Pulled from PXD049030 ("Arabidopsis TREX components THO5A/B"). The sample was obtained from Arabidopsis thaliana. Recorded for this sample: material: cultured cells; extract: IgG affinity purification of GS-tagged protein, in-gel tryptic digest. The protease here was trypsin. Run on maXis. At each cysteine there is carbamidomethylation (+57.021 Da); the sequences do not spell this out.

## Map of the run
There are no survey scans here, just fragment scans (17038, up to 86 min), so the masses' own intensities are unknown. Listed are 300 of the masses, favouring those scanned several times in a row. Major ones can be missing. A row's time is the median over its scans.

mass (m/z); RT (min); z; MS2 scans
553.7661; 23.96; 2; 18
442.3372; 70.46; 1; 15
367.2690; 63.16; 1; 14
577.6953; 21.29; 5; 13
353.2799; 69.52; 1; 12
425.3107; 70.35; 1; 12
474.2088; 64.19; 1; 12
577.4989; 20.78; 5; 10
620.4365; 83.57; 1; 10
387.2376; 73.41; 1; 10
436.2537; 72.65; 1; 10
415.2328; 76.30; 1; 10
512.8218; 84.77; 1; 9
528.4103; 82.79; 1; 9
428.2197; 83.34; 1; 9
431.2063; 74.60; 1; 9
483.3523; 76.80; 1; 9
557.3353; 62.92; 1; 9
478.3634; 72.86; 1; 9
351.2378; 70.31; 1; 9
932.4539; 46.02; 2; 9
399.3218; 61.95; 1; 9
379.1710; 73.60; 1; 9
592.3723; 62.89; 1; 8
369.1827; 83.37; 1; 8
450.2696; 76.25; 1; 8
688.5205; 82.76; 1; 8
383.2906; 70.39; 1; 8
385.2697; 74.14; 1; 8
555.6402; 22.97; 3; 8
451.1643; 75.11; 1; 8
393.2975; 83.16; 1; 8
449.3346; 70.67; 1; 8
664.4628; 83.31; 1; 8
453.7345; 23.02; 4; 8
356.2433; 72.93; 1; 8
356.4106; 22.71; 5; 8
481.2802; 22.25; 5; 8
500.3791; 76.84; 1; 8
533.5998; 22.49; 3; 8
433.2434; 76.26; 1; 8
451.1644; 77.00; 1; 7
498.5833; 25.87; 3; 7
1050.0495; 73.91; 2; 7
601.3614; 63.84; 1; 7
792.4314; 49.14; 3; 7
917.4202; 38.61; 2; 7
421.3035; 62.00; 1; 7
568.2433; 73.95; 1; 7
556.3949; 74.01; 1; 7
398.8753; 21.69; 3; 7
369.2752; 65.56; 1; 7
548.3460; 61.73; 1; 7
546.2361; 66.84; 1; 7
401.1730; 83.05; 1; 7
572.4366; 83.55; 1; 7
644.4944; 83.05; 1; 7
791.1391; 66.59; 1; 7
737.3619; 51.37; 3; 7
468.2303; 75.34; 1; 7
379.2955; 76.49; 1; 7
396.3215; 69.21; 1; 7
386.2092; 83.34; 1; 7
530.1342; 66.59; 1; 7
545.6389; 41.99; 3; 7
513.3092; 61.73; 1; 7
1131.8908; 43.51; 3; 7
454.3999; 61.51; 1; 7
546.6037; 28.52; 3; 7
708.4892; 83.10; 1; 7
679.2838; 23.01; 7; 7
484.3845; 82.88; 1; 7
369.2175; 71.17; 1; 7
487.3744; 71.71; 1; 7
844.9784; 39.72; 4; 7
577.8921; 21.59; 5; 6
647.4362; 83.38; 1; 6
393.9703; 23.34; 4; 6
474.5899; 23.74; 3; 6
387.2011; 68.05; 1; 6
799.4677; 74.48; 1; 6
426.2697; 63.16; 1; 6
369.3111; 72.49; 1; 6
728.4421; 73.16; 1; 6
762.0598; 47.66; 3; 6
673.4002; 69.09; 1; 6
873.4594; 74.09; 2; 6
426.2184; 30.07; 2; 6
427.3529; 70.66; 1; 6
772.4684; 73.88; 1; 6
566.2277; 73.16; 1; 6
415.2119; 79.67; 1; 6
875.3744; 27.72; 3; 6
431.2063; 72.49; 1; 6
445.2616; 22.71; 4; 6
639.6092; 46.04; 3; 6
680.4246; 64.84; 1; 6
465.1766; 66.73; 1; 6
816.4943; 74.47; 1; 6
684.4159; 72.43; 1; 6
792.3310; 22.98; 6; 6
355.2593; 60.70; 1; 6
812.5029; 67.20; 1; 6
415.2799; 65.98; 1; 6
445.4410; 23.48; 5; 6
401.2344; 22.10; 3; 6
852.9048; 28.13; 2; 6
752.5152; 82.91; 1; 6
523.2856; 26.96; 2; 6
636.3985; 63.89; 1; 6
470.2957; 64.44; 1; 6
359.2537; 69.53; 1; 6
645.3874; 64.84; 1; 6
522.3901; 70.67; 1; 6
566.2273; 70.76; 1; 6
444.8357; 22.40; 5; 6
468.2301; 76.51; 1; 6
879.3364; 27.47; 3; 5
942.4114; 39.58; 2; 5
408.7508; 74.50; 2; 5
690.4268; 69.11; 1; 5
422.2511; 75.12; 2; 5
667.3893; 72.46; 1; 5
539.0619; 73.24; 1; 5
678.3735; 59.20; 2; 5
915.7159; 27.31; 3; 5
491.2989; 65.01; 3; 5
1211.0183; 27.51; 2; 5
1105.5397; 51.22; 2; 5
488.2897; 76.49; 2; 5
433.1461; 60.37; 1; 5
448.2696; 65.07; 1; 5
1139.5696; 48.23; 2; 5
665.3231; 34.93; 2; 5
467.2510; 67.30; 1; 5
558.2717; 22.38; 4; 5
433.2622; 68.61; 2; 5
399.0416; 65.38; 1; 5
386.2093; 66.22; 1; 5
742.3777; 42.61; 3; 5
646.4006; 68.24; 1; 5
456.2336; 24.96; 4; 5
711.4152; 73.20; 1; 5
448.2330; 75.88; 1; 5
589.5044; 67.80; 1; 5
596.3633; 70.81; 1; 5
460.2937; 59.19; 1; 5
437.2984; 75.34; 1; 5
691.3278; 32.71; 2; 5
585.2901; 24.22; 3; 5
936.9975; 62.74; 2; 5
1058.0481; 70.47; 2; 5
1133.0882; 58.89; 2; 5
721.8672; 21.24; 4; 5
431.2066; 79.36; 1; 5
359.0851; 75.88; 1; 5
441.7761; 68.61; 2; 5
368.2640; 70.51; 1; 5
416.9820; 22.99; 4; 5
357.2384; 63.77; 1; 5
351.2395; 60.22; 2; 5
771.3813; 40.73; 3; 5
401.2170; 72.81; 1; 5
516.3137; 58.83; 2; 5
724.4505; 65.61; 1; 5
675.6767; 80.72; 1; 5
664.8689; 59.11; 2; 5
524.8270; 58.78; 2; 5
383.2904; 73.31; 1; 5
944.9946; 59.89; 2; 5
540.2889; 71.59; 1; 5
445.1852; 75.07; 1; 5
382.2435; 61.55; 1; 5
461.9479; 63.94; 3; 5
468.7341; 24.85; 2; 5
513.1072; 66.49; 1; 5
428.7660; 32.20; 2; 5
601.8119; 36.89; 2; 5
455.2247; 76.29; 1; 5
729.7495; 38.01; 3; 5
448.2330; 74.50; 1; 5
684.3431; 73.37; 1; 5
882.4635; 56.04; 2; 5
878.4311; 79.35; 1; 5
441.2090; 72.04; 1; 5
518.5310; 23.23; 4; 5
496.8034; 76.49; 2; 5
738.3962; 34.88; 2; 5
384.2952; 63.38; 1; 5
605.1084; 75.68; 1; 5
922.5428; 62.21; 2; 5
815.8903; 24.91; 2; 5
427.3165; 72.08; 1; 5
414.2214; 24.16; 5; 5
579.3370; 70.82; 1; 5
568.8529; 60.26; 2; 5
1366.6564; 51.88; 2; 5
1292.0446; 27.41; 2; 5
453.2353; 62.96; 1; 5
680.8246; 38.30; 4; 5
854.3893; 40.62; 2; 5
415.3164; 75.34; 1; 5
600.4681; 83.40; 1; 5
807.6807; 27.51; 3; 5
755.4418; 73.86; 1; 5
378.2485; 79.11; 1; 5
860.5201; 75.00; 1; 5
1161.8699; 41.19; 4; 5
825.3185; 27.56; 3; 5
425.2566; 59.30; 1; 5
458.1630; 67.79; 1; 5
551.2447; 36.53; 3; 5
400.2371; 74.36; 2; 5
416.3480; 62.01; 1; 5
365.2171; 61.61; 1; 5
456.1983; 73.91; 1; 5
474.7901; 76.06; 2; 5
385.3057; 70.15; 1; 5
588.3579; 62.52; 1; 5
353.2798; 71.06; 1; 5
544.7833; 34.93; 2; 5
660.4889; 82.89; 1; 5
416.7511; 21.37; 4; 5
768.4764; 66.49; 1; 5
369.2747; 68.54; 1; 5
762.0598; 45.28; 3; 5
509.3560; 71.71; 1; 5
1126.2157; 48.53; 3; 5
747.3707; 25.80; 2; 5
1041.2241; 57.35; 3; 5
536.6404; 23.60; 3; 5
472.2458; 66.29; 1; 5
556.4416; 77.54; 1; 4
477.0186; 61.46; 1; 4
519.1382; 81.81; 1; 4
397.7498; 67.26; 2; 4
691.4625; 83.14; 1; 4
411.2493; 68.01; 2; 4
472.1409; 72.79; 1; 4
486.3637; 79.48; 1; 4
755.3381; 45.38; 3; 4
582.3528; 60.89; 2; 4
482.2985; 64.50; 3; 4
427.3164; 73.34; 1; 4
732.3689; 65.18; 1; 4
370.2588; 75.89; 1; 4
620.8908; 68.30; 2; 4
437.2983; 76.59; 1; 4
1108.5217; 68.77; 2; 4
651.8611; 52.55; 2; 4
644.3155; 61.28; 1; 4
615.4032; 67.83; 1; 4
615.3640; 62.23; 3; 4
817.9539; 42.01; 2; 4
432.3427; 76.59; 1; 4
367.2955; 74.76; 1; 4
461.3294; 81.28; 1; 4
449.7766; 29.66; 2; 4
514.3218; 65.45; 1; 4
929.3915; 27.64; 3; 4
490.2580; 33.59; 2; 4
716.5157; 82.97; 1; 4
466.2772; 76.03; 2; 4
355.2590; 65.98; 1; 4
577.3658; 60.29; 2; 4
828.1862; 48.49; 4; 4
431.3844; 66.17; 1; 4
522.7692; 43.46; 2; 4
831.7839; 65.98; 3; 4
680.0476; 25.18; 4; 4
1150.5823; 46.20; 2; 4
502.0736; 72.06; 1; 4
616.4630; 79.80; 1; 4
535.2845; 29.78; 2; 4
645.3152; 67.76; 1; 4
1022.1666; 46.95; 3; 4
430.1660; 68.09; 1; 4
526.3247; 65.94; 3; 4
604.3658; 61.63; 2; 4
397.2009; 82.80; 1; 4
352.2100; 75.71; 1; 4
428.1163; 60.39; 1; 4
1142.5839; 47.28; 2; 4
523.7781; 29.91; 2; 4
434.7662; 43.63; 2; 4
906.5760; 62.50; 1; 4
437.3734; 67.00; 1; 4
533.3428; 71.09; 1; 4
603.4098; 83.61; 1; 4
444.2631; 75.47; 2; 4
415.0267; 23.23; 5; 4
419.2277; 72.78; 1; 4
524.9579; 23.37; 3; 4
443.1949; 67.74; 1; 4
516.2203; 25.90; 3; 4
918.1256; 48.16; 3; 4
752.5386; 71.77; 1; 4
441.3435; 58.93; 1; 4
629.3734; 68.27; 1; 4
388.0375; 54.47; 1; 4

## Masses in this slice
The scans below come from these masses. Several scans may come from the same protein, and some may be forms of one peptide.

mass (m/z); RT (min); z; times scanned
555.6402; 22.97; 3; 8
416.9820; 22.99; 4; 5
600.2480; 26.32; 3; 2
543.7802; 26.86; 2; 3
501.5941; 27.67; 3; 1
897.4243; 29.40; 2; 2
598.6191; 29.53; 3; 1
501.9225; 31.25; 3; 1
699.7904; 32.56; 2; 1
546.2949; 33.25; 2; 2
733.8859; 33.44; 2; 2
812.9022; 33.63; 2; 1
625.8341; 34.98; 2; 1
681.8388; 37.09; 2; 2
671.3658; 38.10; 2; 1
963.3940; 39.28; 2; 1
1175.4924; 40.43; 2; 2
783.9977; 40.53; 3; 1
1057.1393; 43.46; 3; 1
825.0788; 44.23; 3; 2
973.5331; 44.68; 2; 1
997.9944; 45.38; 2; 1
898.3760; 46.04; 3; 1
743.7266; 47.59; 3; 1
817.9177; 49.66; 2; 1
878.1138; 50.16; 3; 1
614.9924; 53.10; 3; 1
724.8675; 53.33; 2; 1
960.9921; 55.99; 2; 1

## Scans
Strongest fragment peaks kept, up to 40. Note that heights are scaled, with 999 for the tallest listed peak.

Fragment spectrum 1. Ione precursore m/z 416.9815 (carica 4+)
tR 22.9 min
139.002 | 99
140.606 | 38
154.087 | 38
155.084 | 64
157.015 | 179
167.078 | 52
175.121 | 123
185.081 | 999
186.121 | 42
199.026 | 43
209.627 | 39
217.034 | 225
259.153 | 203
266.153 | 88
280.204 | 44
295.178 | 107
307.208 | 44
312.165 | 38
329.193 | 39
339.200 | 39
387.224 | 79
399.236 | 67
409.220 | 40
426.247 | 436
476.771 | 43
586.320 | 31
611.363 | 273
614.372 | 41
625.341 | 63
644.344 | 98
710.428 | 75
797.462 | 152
Identified fragments: [(175.121, "y1"), (329.193, "y3"), (426.247, "y4"), (611.363, "y6"), (710.428, "y7"), (797.462, "y8"), (399.236, "y8^2"), (586.320, "b6"), (312.165, "y3-NH3"), (409.220, "y4-NH3")]
Call: KPVSSSGAGPSVGKPPGR
Confidence: 0.90
From: Zinc finger protein ZOP1 (ZOP1, Q7XA66)

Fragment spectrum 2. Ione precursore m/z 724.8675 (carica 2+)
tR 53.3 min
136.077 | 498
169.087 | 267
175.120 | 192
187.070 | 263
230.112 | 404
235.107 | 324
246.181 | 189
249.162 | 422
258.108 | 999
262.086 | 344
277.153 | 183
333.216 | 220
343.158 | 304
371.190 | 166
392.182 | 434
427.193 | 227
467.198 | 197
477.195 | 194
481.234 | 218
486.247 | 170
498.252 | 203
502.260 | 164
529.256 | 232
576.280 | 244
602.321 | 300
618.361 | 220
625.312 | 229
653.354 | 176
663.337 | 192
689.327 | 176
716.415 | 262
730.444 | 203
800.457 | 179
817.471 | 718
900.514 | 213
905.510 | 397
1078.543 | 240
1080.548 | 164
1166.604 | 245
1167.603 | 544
Identified fragments: [(246.181, "y2"), (716.415, "y6"), (817.471, "y7"), (1078.543, "y9"), (187.070, "b2"), (258.108, "b3"), (371.190, "b4"), (230.112, "a3")]
Call: (ac)-SGALNM(ox)TLDEIVK
Confidence: 0.85
From: THO complex subunit 4D (ALY4, Q6NQ72)

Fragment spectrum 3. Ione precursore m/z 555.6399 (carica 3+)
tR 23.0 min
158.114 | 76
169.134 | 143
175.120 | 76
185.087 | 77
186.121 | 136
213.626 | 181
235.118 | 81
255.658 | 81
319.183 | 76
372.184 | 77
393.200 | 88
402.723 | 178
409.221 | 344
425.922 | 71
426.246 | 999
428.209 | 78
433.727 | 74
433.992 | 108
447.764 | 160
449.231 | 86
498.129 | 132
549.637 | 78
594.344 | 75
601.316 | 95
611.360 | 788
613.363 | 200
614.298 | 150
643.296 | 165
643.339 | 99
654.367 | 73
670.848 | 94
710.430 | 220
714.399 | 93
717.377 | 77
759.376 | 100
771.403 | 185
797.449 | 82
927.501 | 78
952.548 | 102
Same neutral mass as scan 1, in a different charge state and at about the same time. The peaks in common include scan 1's y1, y4, y6 and y7.
Identified fragments: [(175.120, "y1"), (426.246, "y4"), (213.626, "y4^2"), (611.360, "y6"), (710.430, "y7"), (447.764, "y9^2"), (670.848, "y15^2"), (643.339, "b7"), (771.403, "b9"), (409.221, "y4-NH3"), (549.637, "p-H2O^3"), (186.121, "internal GK")]
Call: KPVSSSGAGPSVGKPPGR
Confidence: 0.99
From: Zinc finger protein ZOP1 (ZOP1, Q7XA66)

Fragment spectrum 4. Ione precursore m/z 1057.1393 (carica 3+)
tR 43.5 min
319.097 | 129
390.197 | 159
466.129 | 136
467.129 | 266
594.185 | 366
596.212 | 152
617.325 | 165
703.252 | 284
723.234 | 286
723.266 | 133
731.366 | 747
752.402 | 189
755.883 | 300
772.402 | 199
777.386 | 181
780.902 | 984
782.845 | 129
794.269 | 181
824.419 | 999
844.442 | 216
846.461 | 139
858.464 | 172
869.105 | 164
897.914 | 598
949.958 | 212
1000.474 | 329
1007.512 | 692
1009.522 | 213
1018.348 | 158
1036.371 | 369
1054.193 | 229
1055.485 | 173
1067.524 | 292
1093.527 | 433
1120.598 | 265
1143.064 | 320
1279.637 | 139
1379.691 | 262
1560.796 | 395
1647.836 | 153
Identified fragments: [(390.197, "y3"), (617.325, "y5"), (731.366, "y6"), (844.442, "y7"), (1007.512, "y8"), (1120.598, "y9"), (1560.796, "y13"), (780.902, "y13^2"), (1647.836, "y14"), (824.419, "y14^2"), (1067.524, "y20^2"), (319.097, "b2"), (466.129, "b3"), (594.185, "b4"), (723.234, "b5"), (794.269, "b6"), (1036.371, "b8"), (1018.348, "b8-H2O")]
Call: (ac)-M(ox)EM(ox)QEANQGGGSEVSPNQTIYINNLNEK
Confidence: 0.99
From: U1 small nuclear ribonucleoprotein A (U1A, Q39244)

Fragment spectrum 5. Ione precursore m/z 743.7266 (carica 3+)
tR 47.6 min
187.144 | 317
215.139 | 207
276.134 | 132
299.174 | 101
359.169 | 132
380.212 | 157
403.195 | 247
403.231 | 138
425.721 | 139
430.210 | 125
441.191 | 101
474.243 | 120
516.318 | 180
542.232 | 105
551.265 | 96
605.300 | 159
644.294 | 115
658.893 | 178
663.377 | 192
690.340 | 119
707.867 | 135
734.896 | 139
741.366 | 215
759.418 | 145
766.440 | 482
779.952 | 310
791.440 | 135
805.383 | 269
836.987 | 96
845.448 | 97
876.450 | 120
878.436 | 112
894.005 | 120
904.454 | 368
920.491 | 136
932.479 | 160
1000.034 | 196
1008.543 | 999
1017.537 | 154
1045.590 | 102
Identified fragments: nothing assigned
Call: not identified

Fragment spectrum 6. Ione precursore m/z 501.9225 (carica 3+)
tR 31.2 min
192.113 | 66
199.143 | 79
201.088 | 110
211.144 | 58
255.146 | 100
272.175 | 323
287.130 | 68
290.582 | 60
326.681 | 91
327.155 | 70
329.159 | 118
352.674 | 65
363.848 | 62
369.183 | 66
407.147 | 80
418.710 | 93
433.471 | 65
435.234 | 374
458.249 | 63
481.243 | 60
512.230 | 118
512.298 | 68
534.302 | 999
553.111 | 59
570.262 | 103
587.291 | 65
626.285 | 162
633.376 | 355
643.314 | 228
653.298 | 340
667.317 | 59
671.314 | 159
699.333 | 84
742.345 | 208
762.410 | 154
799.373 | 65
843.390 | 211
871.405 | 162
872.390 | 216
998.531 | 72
Identified fragments: [(272.175, "y2"), (435.234, "y3"), (534.302, "y4"), (633.376, "y5"), (762.410, "y6"), (329.159, "b3"), (570.262, "b6"), (671.314, "b7"), (742.345, "b8"), (871.405, "b9"), (255.146, "y2-NH3"), (653.298, "b7-H2O"), (327.155, "b7-H2O^2"), (643.314, "a7"), (199.143, "internal VV"), (201.088, "internal AE")]
Call: N(deam)GRPSGTAEVVYPR
Confidence: 0.98
From: THO complex subunit 4D (ALY4, Q6NQ72)

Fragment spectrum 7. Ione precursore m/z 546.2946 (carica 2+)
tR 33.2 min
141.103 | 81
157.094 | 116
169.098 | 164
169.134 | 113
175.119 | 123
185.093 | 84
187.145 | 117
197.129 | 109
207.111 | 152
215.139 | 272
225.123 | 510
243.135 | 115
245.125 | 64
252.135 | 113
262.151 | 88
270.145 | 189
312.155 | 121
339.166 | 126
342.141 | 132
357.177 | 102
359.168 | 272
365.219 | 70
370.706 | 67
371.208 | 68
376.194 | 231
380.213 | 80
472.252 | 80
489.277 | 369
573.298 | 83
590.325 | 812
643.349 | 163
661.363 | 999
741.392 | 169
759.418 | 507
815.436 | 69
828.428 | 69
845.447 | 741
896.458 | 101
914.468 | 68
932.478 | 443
Identified fragments: [(175.119, "y1"), (262.151, "y2"), (590.325, "y5"), (661.363, "y6"), (169.098, "b2"), (245.125, "y2-NH3"), (573.298, "y5-NH3"), (643.349, "y6-H2O"), (141.103, "a2")]
Call: APYVAKAESR
Confidence: 0.80
From: High mobility group B protein 4 (HMGB4, Q42344), if the peptide is right

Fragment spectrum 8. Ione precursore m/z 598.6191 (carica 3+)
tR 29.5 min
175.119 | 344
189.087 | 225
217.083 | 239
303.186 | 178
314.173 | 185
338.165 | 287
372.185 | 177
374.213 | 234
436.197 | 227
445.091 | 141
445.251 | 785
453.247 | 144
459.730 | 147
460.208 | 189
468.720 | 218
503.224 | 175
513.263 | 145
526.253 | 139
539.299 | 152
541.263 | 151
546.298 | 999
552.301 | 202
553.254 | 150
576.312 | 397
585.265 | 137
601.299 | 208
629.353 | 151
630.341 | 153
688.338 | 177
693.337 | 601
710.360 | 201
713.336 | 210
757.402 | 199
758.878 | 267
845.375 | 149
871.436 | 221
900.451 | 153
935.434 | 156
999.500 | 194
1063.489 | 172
Identified fragments: [(175.119, "y1"), (374.213, "y3"), (445.251, "y4"), (546.298, "y5"), (693.337, "y6"), (935.434, "y9"), (1063.489, "y11"), (217.083, "b2"), (338.165, "y6-H2O^2"), (871.436, "y9-CH4SO"), (999.500, "y11-CH4SO"), (713.336, "b8-H2O"), (189.087, "a2"), (372.185, "internal TAAQ")]
Call: SETSGLGVGAGGQM(ox)TAAQR
Confidence: 0.90
From: DNA-damage-repair/toleration protein 111 (DRT111, P42698)

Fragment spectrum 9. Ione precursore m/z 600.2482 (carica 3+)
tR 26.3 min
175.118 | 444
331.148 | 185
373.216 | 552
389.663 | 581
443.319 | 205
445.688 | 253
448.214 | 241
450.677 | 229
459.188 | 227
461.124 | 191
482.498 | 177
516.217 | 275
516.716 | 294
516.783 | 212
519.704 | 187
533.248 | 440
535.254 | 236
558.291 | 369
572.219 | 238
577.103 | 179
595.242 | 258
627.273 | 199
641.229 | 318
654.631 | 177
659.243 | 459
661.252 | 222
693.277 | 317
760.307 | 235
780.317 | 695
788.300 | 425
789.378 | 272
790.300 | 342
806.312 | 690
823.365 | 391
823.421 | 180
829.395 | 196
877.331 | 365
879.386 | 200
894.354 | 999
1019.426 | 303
Identified fragments: [(175.118, "y1"), (373.216, "y3"), (533.248, "y4"), (693.277, "y5"), (780.317, "y6"), (894.354, "y7"), (572.219, "b5"), (659.243, "b6"), (806.312, "b7"), (1019.426, "b9"), (516.217, "y4-NH3"), (877.331, "y7-NH3"), (595.242, "b6-CH4SO"), (641.229, "b6-H2O"), (788.300, "b7-H2O"), (448.214, "internal SFVN")]
Call: M(ox)AEHSSFVNSCCPTR
Confidence: 0.98
From: At2g43770 (At2g43770, O22826)

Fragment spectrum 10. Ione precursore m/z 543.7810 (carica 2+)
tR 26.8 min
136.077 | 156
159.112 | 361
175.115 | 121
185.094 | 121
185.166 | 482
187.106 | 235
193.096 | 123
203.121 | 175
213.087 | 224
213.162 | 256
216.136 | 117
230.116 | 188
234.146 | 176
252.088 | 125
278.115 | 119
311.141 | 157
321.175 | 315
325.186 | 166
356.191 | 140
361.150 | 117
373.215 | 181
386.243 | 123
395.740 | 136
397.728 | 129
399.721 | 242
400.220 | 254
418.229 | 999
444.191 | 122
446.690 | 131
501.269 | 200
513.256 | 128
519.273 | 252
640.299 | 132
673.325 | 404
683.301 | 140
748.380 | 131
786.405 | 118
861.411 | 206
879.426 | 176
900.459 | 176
Identified fragments: [(175.115, "y1"), (373.215, "y3"), (673.325, "y6"), (786.405, "y7"), (900.459, "y8"), (187.106, "b2"), (356.191, "y3-NH3"), (159.112, "a2")]
Call: SVNINGEPTR
Confidence: 0.90
From: DNA-damage-repair/toleration protein 111 (DRT111, P42698)

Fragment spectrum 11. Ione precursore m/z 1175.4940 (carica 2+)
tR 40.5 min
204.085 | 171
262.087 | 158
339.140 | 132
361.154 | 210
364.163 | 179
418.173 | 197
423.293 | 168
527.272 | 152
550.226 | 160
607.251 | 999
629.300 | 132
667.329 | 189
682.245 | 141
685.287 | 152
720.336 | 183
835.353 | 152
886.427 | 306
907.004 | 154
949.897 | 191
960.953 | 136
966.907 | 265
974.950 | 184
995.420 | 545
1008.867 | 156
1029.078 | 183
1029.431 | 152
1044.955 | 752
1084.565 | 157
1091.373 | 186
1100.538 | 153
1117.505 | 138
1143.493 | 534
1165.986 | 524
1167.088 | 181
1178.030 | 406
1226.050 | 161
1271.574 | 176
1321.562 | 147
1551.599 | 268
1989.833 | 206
Identified fragments: [(364.163, "y3"), (550.226, "y5"), (607.251, "y6"), (835.353, "y8"), (1321.562, "y12"), (1551.599, "y14"), (966.907, "y18^2"), (1989.833, "y19"), (995.420, "y19^2"), (1044.955, "y20^2"), (262.087, "b2"), (361.154, "b3"), (418.173, "b4"), (1029.431, "b10"), (1271.574, "b12"), (1143.493, "p-CH4SO^2")]
Call: NM(ox)VGPGQVDDELEDEVGGECGK
Confidence: 0.90
From: DNA-damage-repair/toleration protein 111 (DRT111, P42698)

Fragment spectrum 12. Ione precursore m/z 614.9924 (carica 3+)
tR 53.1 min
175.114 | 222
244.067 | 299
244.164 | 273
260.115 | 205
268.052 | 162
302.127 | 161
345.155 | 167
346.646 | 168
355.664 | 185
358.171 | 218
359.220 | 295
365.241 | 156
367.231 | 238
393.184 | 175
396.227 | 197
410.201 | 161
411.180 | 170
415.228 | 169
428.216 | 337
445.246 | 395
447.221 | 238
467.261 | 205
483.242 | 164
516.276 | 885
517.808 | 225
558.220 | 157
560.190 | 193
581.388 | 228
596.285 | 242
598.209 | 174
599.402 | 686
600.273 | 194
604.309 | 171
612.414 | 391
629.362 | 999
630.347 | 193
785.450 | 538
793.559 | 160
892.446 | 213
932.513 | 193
Identified fragments: [(244.164, "y2"), (445.246, "y4"), (516.276, "y5"), (629.362, "y6"), (785.450, "y8"), (932.513, "y9"), (428.216, "y4-NH3")]
Call: LLYDTFSAFGVIASNPK
Confidence: 0.90
From: Splicing factor 3B subunit 4 (Q8LAF1)

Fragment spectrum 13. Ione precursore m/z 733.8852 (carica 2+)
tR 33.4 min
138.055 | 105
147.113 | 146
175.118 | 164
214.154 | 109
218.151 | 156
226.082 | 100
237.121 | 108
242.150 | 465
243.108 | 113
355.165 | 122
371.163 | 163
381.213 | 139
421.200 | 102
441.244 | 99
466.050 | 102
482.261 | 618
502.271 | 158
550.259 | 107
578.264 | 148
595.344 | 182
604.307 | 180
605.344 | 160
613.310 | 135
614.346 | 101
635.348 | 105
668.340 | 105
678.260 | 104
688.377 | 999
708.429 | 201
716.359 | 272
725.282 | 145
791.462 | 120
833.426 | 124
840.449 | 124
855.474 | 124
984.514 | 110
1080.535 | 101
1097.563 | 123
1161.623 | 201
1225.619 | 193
Identified fragments: [(147.113, "y1"), (218.151, "y2"), (381.213, "y3"), (482.261, "y4"), (595.344, "y5"), (708.429, "y6"), (1097.563, "y9"), (1225.619, "y10"), (613.310, "y10^2"), (242.150, "b2"), (791.462, "y7-CH4SO"), (1080.535, "y9-NH3"), (1161.623, "y10-CH4SO"), (604.307, "y10-H2O^2"), (668.340, "y11-H2O^2"), (214.154, "a2"), (243.108, "internal QN"), (502.271, "internal QM(ox)LI")]
Call: IQQNQM(ox)LITYAK
Confidence: 0.99
From: U1 small nuclear ribonucleoprotein A (U1A, Q39244)

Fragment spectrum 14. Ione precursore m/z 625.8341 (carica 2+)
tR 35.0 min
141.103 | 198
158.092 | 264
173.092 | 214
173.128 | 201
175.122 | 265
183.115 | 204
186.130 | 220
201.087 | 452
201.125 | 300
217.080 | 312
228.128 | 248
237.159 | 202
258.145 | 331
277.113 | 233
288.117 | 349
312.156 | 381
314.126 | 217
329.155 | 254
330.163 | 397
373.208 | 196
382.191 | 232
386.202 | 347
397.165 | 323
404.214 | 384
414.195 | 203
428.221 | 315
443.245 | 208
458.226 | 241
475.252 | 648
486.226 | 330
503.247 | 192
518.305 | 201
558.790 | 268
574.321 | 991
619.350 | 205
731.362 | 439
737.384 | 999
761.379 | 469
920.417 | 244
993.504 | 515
Identified fragments: [(404.214, "y3"), (475.252, "y4"), (574.321, "y5"), (737.384, "y6"), (201.125, "b2"), (330.163, "b3"), (258.145, "y2-NH3"), (386.202, "y3-H2O"), (458.226, "y4-NH3"), (183.115, "b2-H2O"), (312.156, "b3-H2O"), (173.128, "a2"), (173.092, "internal EA-CO"), (201.087, "internal EA"), (217.080, "internal SE")]
Call: LSEALYVAEQK
Confidence: 0.99
From: SNW/SKI-interacting protein (SKIP, O80653)

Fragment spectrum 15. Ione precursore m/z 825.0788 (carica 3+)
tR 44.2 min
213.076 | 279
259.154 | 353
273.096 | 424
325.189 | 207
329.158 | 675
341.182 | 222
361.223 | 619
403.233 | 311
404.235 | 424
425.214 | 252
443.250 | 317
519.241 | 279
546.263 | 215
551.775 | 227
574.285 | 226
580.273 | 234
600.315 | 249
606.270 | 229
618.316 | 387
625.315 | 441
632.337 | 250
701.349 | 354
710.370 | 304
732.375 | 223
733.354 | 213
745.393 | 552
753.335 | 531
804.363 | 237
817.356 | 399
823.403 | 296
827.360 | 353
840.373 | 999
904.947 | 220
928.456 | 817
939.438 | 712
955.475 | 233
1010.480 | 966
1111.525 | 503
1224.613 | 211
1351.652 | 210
Identified fragments: [(519.241, "y5"), (606.270, "y6"), (753.335, "y7"), (840.373, "y8"), (939.438, "y9"), (1010.480, "y10"), (1111.525, "y11"), (1224.613, "y12"), (928.456, "y17^2"), (618.316, "b6"), (625.315, "b11^2"), (732.375, "b13^2"), (600.315, "b6-H2O"), (341.182, "internal PDK")]
Call: GAIQTFPDKYQITAVSFSDAADK
Confidence: 0.90
From: At2g43770 (At2g43770, O22826)

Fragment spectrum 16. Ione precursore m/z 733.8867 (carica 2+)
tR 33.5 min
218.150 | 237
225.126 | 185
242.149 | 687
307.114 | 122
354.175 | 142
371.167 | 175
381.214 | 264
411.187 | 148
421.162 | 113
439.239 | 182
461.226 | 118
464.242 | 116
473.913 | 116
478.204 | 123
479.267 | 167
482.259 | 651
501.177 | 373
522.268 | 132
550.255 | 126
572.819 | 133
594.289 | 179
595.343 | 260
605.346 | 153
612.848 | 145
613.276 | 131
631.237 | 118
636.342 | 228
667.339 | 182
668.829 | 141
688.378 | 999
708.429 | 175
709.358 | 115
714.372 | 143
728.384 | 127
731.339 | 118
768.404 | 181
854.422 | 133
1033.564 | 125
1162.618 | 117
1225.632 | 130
Same precursor as scan 13 and at about the same time. The peaks in common include that scan's b2, y2, y3, y4, y5, y6 and y10.
Identified fragments: [(218.150, "y2"), (381.214, "y3"), (482.259, "y4"), (595.343, "y5"), (708.429, "y6"), (1225.632, "y10"), (242.149, "b2"), (1033.564, "y9-CH4SO"), (668.829, "y11-NH3^2"), (225.126, "b2-NH3"), (854.422, "b7-H2O"), (371.167, "internal QQN")]
Call: IQQNQM(ox)LITYAK
Confidence: 0.99
From: U1 small nuclear ribonucleoprotein A (U1A, Q39244)

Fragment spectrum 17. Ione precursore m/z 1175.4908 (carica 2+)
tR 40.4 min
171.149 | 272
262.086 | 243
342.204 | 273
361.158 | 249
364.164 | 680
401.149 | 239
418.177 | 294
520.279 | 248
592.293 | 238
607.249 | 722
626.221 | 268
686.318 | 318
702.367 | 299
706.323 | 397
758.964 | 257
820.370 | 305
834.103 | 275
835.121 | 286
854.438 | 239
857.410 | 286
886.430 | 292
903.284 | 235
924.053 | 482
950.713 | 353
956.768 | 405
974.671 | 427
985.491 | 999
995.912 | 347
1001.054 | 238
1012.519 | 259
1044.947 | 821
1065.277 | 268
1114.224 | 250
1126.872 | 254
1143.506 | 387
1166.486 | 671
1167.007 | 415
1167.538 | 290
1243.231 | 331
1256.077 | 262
Same precursor as scan 11 and at about the same time. The peaks in common include that scan's b2, b3, b4, y3, y6 and y20^2.
Identified fragments: [(364.164, "y3"), (607.249, "y6"), (706.323, "y7"), (1044.947, "y20^2"), (262.086, "b2"), (361.158, "b3"), (418.177, "b4"), (401.149, "b4-NH3"), (1166.486, "p-H2O^2")]
Call: NM(ox)VGPGQVDDELEDEVGGECGK
Confidence: 0.90
From: DNA-damage-repair/toleration protein 111 (DRT111, P42698)

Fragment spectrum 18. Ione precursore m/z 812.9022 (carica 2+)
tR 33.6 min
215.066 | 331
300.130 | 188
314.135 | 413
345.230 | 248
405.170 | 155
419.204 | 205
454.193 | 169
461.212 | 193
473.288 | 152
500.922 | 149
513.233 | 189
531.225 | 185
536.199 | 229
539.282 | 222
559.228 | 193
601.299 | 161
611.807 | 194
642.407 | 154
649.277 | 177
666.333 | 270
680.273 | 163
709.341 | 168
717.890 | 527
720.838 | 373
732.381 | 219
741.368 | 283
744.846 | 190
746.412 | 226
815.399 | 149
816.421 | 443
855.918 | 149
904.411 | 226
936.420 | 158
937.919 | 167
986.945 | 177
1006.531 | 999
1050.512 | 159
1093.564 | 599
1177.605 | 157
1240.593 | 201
Identified fragments: [(345.230, "y3"), (473.288, "y4"), (746.412, "y7"), (1006.531, "y9"), (1093.564, "y10"), (1240.593, "y11"), (720.838, "y13^2"), (611.807, "y11-H2O^2")]
Call: ALAEM(ox)SPYTTAQVAR
Confidence: 0.99
From: hypothetical protein (AT9943_LOCUS2421, A0A7G2DTN6)

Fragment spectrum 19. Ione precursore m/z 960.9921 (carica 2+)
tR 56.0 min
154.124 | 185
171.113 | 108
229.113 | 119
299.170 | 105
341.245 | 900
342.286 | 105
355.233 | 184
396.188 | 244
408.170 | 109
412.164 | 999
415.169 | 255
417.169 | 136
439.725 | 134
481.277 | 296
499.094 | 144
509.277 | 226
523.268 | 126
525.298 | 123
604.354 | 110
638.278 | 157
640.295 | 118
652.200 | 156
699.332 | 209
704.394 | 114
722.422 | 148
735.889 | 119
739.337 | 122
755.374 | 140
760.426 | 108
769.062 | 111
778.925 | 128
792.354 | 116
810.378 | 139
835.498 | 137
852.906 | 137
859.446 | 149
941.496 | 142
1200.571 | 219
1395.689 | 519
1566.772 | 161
Identified fragments: [(523.268, "y4"), (638.278, "y5"), (739.337, "y6"), (810.378, "y7"), (1395.689, "y12"), (755.374, "y13^2"), (1566.772, "y14"), (171.113, "b2"), (355.233, "b4"), (722.422, "b8"), (835.498, "b9"), (792.354, "y7-H2O"), (509.277, "b6-NH3")]
Call: GIAIGNPVLEFATDFNSR
Confidence: 0.99
From: Serine carboxypeptidase-like 45 (SCPL45, Q93Y09)

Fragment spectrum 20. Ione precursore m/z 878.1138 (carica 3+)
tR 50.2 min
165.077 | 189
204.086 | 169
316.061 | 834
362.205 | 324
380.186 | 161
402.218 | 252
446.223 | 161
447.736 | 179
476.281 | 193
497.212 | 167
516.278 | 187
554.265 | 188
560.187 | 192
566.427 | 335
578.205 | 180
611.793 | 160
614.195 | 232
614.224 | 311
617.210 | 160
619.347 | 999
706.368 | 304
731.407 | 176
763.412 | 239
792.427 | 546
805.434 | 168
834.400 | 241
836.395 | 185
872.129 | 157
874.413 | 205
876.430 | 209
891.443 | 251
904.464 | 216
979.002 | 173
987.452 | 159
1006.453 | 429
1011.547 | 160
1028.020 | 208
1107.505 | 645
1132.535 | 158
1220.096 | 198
Identified fragments: [(362.205, "y3"), (731.407, "y7"), (891.443, "y8"), (446.223, "y8^2"), (1006.453, "y9"), (1107.505, "y10"), (554.265, "y10^2"), (402.218, "b3"), (763.412, "b14^2"), (874.413, "y8-NH3"), (805.434, "b15-NH3^2"), (872.129, "p-H2O^3")]
Call: KLCPGISAEIITELTDCNAALSQK
Confidence: 0.90
From: Pre-mRNA-processing factor 19 homolog 2 (PRP19B, O22785)

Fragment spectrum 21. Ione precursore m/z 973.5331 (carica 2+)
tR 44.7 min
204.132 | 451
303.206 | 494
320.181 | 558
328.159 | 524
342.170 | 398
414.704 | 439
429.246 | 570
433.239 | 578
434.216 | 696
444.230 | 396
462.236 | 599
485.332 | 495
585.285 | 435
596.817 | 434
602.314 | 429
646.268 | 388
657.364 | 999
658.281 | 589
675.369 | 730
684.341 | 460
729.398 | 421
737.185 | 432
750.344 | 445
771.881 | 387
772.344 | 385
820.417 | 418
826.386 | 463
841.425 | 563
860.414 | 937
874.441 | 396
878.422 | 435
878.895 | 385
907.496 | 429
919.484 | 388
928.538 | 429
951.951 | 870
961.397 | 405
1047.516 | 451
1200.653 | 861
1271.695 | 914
Identified fragments: [(204.132, "y2"), (303.206, "y3"), (928.538, "y10"), (1200.653, "y13"), (1271.695, "y14"), (675.369, "b6"), (657.364, "b6-H2O")]
Call: TPVYTIASNAGVEGAVIVGK
Confidence: 0.60
From: Chaperonin CPN60, mitochondrial (CPN60, P29197), if the peptide is right

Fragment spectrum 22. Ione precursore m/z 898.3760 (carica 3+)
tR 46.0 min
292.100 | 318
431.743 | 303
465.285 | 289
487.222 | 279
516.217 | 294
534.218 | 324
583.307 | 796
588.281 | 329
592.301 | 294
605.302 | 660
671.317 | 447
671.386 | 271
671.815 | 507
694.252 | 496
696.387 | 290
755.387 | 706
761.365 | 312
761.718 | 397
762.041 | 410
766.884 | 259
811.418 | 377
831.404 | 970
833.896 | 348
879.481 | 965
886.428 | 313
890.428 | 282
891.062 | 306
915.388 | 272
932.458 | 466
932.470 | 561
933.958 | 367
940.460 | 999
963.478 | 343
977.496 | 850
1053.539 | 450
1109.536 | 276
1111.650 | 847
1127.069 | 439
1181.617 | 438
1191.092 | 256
Identified fragments: [(583.307, "y5"), (696.387, "y6"), (811.418, "y7"), (940.460, "y8"), (1053.539, "y9"), (1181.617, "y10"), (671.317, "y11^2"), (292.100, "b3"), (534.218, "b5"), (694.252, "b6"), (516.217, "b5-H2O"), (671.815, "y11^2 iso1")]
Call: GSM(ox)IECEDNWNCQLEDITYTAK
Confidence: 0.90
From: Small nuclear ribonucleoprotein SmD3b (SMD3B, Q9LM92)

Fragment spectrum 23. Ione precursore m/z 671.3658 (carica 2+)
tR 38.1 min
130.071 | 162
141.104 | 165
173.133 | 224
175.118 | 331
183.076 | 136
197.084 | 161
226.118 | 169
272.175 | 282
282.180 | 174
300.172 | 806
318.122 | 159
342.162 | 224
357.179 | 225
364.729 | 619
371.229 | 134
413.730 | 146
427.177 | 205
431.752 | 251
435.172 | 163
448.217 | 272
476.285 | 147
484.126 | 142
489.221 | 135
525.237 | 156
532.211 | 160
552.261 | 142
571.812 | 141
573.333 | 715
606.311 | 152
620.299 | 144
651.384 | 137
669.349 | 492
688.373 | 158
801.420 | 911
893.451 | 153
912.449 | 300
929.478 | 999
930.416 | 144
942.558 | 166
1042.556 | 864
Identified fragments: [(175.118, "y1"), (476.285, "y4"), (573.333, "y5"), (801.420, "y7"), (929.478, "y8"), (1042.556, "y9"), (300.172, "b2"), (912.449, "y8-NH3"), (606.311, "y10-NH3^2"), (272.175, "a2")]
Call: IWIQNNPTSIR
Confidence: 0.99
From: Zinc finger protein ZOP1 (ZOP1, Q7XA66)

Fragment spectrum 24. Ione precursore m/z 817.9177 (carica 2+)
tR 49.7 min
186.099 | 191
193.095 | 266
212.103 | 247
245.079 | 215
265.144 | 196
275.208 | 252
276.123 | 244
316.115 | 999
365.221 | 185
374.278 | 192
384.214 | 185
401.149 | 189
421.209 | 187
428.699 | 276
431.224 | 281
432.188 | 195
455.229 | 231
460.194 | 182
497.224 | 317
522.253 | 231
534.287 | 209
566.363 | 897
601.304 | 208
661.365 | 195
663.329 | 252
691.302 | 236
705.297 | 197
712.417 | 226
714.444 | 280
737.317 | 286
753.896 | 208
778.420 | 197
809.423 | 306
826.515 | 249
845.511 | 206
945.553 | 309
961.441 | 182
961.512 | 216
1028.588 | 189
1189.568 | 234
Identified fragments: [(275.208, "y2"), (374.278, "y3"), (945.553, "y8"), (245.079, "b2"), (316.115, "b3"), (826.515, "y7-H2O")]
Call: (ac)-SDALNM(ox)TLDEIVKK
Confidence: 0.90
From: THO complex subunit 4C (ALY3, Q94EH8)

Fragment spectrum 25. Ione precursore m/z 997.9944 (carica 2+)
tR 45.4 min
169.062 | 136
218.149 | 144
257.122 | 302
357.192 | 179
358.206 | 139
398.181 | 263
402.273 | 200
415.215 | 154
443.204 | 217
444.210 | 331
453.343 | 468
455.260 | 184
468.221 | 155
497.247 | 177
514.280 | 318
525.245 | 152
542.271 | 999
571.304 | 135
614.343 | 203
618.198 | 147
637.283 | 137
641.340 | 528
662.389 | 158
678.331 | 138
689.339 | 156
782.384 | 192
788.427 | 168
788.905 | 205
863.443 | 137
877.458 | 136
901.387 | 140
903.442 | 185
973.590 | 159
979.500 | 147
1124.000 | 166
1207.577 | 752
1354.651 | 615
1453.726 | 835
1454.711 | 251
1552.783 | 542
Identified fragments: [(218.149, "y2"), (402.273, "y4"), (877.458, "y9"), (1207.577, "y12"), (1354.651, "y13"), (1453.726, "y14"), (1552.783, "y15"), (257.122, "b3"), (443.204, "b4"), (542.271, "b5"), (641.340, "b6"), (903.442, "b8"), (169.062, "b2-NH3"), (525.245, "b5-NH3"), (514.280, "a5"), (357.192, "internal AWV")]
Call: GQAWVVFDNTESASTAIAK
Confidence: 0.99
From: U1 small nuclear ribonucleoprotein A (U1A, Q39244)

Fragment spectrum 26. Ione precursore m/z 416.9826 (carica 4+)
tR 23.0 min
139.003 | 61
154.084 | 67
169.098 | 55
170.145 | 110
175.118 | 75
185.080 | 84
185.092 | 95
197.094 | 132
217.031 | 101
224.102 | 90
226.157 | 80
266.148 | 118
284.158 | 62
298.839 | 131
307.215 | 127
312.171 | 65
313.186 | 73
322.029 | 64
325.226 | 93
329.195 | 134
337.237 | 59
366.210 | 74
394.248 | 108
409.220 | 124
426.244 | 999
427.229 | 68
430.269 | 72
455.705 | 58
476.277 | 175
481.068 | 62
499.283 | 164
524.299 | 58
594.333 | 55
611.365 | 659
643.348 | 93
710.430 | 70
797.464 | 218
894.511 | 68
The same neutral mass as scan 3, in a different charge state and at about the same time. The peaks in common include scan 3's b7, y1, y4, y6 and y7.
Identified fragments: [(175.118, "y1"), (329.195, "y3"), (426.244, "y4"), (611.365, "y6"), (710.430, "y7"), (797.464, "y8"), (894.511, "y9"), (298.839, "y9^3"), (476.277, "y10^2"), (226.157, "b2"), (325.226, "b3"), (499.283, "b5"), (643.348, "b7"), (312.171, "y3-NH3"), (409.220, "y4-NH3"), (594.333, "y6-NH3"), (307.215, "b3-H2O"), (394.248, "b4-H2O"), (185.092, "internal PS")]
Call: KPVSSSGAGPSVGKPPGR
Confidence: 0.99
From: Zinc finger protein ZOP1 (ZOP1, Q7XA66)

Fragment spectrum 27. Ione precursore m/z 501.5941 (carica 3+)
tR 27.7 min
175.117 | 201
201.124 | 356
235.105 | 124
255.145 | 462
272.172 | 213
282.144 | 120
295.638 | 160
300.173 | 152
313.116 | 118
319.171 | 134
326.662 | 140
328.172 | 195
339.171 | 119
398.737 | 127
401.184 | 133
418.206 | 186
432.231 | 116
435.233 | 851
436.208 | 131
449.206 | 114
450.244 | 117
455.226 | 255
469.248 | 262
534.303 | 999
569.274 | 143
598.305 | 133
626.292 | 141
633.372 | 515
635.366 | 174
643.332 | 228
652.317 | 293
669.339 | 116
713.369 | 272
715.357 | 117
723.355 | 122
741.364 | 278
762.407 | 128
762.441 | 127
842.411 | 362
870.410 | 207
Against scan 6, this peptide measures about 0.99 Da lighter. Recurring here: scan 6's y2, y3, y4, y5 and y6. Shifted by that mass: scan 6's b3 to 328.172, b6 to 569.274, b8 to 741.364, b9 to 870.410.
Identified fragments: [(175.117, "y1"), (272.172, "y2"), (435.233, "y3"), (534.303, "y4"), (633.372, "y5"), (762.407, "y6"), (328.172, "b3"), (569.274, "b6"), (741.364, "b8"), (870.410, "b9"), (255.145, "y2-NH3"), (418.206, "y3-NH3"), (652.317, "b7-H2O"), (326.662, "b7-H2O^2"), (723.355, "b8-H2O"), (300.173, "a3"), (713.369, "a8"), (842.411, "a9")]
Call: NGRPSGTAEVVYPR
Confidence: 0.99
From: THO complex subunit 4D (ALY4, Q6NQ72)

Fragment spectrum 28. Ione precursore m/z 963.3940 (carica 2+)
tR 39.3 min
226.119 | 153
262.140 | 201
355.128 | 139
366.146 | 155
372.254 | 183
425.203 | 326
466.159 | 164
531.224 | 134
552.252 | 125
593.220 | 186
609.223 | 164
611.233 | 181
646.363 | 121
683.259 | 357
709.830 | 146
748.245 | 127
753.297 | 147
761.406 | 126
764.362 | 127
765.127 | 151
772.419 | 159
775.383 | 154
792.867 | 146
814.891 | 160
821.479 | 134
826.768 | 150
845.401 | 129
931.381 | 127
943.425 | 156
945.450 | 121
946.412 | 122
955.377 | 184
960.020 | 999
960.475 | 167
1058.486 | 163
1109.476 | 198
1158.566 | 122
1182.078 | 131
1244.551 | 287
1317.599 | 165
Identified fragments: [(262.140, "y2"), (425.203, "y3"), (1058.486, "y8"), (1244.551, "y10"), (753.297, "b8")]
Call: GM(ox)DSGFAADDQYNLYDK
Confidence: 0.90
From: SNW/SKI-interacting protein (SKIP, O80653)

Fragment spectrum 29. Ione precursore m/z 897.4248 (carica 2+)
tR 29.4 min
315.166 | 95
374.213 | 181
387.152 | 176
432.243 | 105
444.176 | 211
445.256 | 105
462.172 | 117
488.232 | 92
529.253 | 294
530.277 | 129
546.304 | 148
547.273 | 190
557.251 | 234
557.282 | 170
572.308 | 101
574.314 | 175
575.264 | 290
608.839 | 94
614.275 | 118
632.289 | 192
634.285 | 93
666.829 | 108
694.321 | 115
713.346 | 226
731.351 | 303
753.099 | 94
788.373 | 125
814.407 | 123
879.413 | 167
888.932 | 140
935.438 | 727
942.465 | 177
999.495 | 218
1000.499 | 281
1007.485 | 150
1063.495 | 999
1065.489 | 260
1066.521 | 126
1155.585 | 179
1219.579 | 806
The same neutral mass as scan 8, in a different charge state and at about the same time. Shared peaks include that scan's y3, y4, y5, y9 and y11.
Identified fragments: [(374.213, "y3"), (445.256, "y4"), (546.304, "y5"), (935.438, "y9"), (1063.495, "y11"), (1219.579, "y13"), (666.829, "y14^2"), (575.264, "b6"), (632.289, "b7"), (731.351, "b8"), (788.373, "b9"), (814.407, "y8-CH4SO"), (942.465, "y10-CH4SO"), (999.495, "y11-CH4SO"), (1155.585, "y13-CH4SO"), (387.152, "b4-H2O"), (444.176, "b5-H2O"), (557.251, "b6-H2O"), (614.275, "b7-H2O"), (713.346, "b8-H2O"), (547.273, "a6"), (315.166, "internal SGLG")]
Call: SETSGLGVGAGGQM(ox)TAAQR
Confidence: 0.99
From: DNA-damage-repair/toleration protein 111 (DRT111, P42698)

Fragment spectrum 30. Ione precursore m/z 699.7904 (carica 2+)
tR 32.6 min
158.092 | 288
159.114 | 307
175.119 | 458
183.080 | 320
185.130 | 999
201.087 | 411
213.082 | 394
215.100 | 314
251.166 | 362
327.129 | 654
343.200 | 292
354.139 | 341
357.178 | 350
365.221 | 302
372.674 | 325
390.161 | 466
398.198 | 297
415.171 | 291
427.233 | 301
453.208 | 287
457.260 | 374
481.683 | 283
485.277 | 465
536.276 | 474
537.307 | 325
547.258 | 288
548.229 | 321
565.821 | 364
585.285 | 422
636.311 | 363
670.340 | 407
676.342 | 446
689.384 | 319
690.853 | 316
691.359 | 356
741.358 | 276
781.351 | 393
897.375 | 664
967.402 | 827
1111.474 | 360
Identified fragments: [(175.119, "y1"), (781.351, "y6"), (967.402, "y8"), (1111.474, "y10"), (201.087, "b2"), (158.092, "y1-NH3"), (183.080, "b2-H2O"), (327.129, "b4-H2O")]
Call: (ac)-ASSGSADEDFQSR
Confidence: 0.90
From: Uncharacterized protein At5g13310 (T31B5_130, Q9LYU5)

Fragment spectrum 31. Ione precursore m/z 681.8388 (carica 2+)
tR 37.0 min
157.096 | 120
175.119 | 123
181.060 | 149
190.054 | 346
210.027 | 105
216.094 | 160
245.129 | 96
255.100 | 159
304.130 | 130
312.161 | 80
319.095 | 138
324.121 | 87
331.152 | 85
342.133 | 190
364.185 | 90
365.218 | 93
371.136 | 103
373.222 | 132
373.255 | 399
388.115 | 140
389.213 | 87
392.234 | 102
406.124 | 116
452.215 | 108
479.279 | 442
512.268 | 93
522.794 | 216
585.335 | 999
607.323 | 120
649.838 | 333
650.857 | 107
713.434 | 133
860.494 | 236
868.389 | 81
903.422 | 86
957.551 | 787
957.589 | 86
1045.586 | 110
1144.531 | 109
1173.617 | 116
Identified fragments: [(175.119, "y1"), (373.255, "y3"), (585.335, "y5"), (713.434, "y6"), (860.494, "y7"), (957.551, "y8"), (479.279, "y8^2"), (522.794, "y9^2"), (1173.617, "y10"), (190.054, "b1"), (319.095, "b2"), (406.124, "b3"), (255.100, "b2-CH4SO"), (388.115, "b3-H2O"), (649.838, "p-CH4SO^2"), (245.129, "internal PF"), (373.222, "internal PFK")]
Call: (ac)-M(ox)ESPFKPDVVR
Confidence: 0.99
From: 2,4-dienoyl-CoA reductase [(3E)-enoyl-CoA-producing] (AT9943_LOCUS10848, A0A5S9XBH8)

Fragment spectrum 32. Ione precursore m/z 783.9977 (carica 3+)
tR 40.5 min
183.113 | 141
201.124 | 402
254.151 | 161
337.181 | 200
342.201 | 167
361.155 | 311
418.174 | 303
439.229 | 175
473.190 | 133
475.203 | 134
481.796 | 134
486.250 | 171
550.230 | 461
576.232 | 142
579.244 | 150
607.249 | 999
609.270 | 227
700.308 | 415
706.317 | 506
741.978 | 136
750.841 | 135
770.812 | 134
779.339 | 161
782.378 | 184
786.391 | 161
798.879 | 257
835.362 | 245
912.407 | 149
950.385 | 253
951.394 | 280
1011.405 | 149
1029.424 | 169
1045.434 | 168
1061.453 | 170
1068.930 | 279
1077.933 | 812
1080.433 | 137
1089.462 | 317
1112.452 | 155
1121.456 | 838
Same neutral mass as scan 11, in a different charge state and at about the same time. Recurring here: that scan's b3, b4, b10, y5, y6 and y8.
Identified fragments: [(550.230, "y5"), (607.249, "y6"), (706.317, "y7"), (835.362, "y8"), (950.385, "y9"), (361.155, "b3"), (418.174, "b4"), (700.308, "b7"), (1029.424, "b10"), (475.203, "y4-H2O"), (1011.405, "b10-H2O"), (254.151, "internal VGP"), (473.190, "internal DDEL"), (951.394, "y9 iso1")]
Call: NM(ox)VGPGQVDDELEDEVGGECGK
Confidence: 0.90
From: DNA-damage-repair/toleration protein 111 (DRT111, P42698)

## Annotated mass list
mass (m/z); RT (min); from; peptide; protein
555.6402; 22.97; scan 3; KPVSSSGAGPSVGKPPGR; ZOP1
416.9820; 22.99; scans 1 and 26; KPVSSSGAGPSVGKPPGR; ZOP1
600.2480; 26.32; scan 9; M(ox)AEHSSFVNSCCPTR; At2g43770 (O22826)
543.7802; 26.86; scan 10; SVNINGEPTR; DRT111
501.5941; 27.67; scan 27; NGRPSGTAEVVYPR; ALY4
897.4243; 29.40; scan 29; SETSGLGVGAGGQM(ox)TAAQR; DRT111
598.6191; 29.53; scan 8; SETSGLGVGAGGQM(ox)TAAQR; DRT111
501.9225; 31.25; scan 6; N(deam)GRPSGTAEVVYPR; ALY4
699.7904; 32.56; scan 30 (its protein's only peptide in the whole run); (ac)-ASSGSADEDFQSR; Uncharacterized protein At5g13310 (Q9LYU5) (rests on one peptide)
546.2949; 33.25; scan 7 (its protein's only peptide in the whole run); APYVAKAESR (uncertain); HMGB4, if the peptide is right (rests on one peptide)
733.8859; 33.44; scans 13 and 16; IQQNQM(ox)LITYAK; U1A
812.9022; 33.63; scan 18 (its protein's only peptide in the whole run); ALAEM(ox)SPYTTAQVAR; hypothetical protein (A0A7G2DTN6) (rests on one peptide)
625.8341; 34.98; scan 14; LSEALYVAEQK; SKIP
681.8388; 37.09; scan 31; (ac)-M(ox)ESPFKPDVVR; 2,4-dienoyl-CoA reductase [(3E)-enoyl-CoA-producing] (A0A5S9XBH8)
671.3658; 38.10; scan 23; IWIQNNPTSIR; ZOP1
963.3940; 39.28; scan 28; GM(ox)DSGFAADDQYNLYDK; SKIP
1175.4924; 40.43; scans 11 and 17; NM(ox)VGPGQVDDELEDEVGGECGK; DRT111
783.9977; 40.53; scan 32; NM(ox)VGPGQVDDELEDEVGGECGK; DRT111
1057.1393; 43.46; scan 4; (ac)-M(ox)EM(ox)QEANQGGGSEVSPNQTIYINNLNEK; U1A
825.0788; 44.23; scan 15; GAIQTFPDKYQITAVSFSDAADK; At2g43770 (O22826)
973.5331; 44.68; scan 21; TPVYTIASNAGVEGAVIVGK (uncertain); CPN60, if the peptide is right
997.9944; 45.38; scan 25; GQAWVVFDNTESASTAIAK; U1A
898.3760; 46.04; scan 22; GSM(ox)IECEDNWNCQLEDITYTAK; SMD3B
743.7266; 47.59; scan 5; not assigned; -
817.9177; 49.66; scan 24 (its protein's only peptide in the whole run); (ac)-SDALNM(ox)TLDEIVKK; ALY3 (rests on one peptide)
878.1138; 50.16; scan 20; KLCPGISAEIITELTDCNAALSQK; PRP19B
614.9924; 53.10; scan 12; LLYDTFSAFGVIASNPK; Splicing factor 3B subunit 4 (Q8LAF1)
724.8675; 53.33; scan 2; (ac)-SGALNM(ox)TLDEIVK; ALY4
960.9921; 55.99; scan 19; GIAIGNPVLEFATDFNSR; SCPL45

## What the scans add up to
- Scans 1, 3, 23 and 26: 2 peptides of Zinc finger protein ZOP1 (ZOP1, Q7XA66). These scans cover residues 18-28 and 156-173 of its 242 residues.
- Scans 2, 6 and 27: 2 peptides of THO complex subunit 4D (ALY4, Q6NQ72). These scans cover residues 2-14 and 129-142 of its 288 residues.
- Scans 4, 13, 16 and 25: 3 peptides of U1 small nuclear ribonucleoprotein A (U1A, Q39244). These scans cover residues 1-28, 61-79 and 238-249 of its 250 residues.
- Scans 8, 10, 11, 17, 29 and 32: 3 peptides of DNA-damage-repair/toleration protein 111 (DRT111, P42698). These scans cover residues 202-220, 274-283 and 289-310 of its 387 residues.
- Scans 9 and 15: 2 peptides of At2g43770 (At2g43770, O22826). These scans cover residues 134-148 and 172-194 of its 343 residues.
- Scans 14 and 28: 2 peptides of SNW/SKI-interacting protein (SKIP, O80653). These scans cover residues 298-308 and 469-485 of its 613 residues.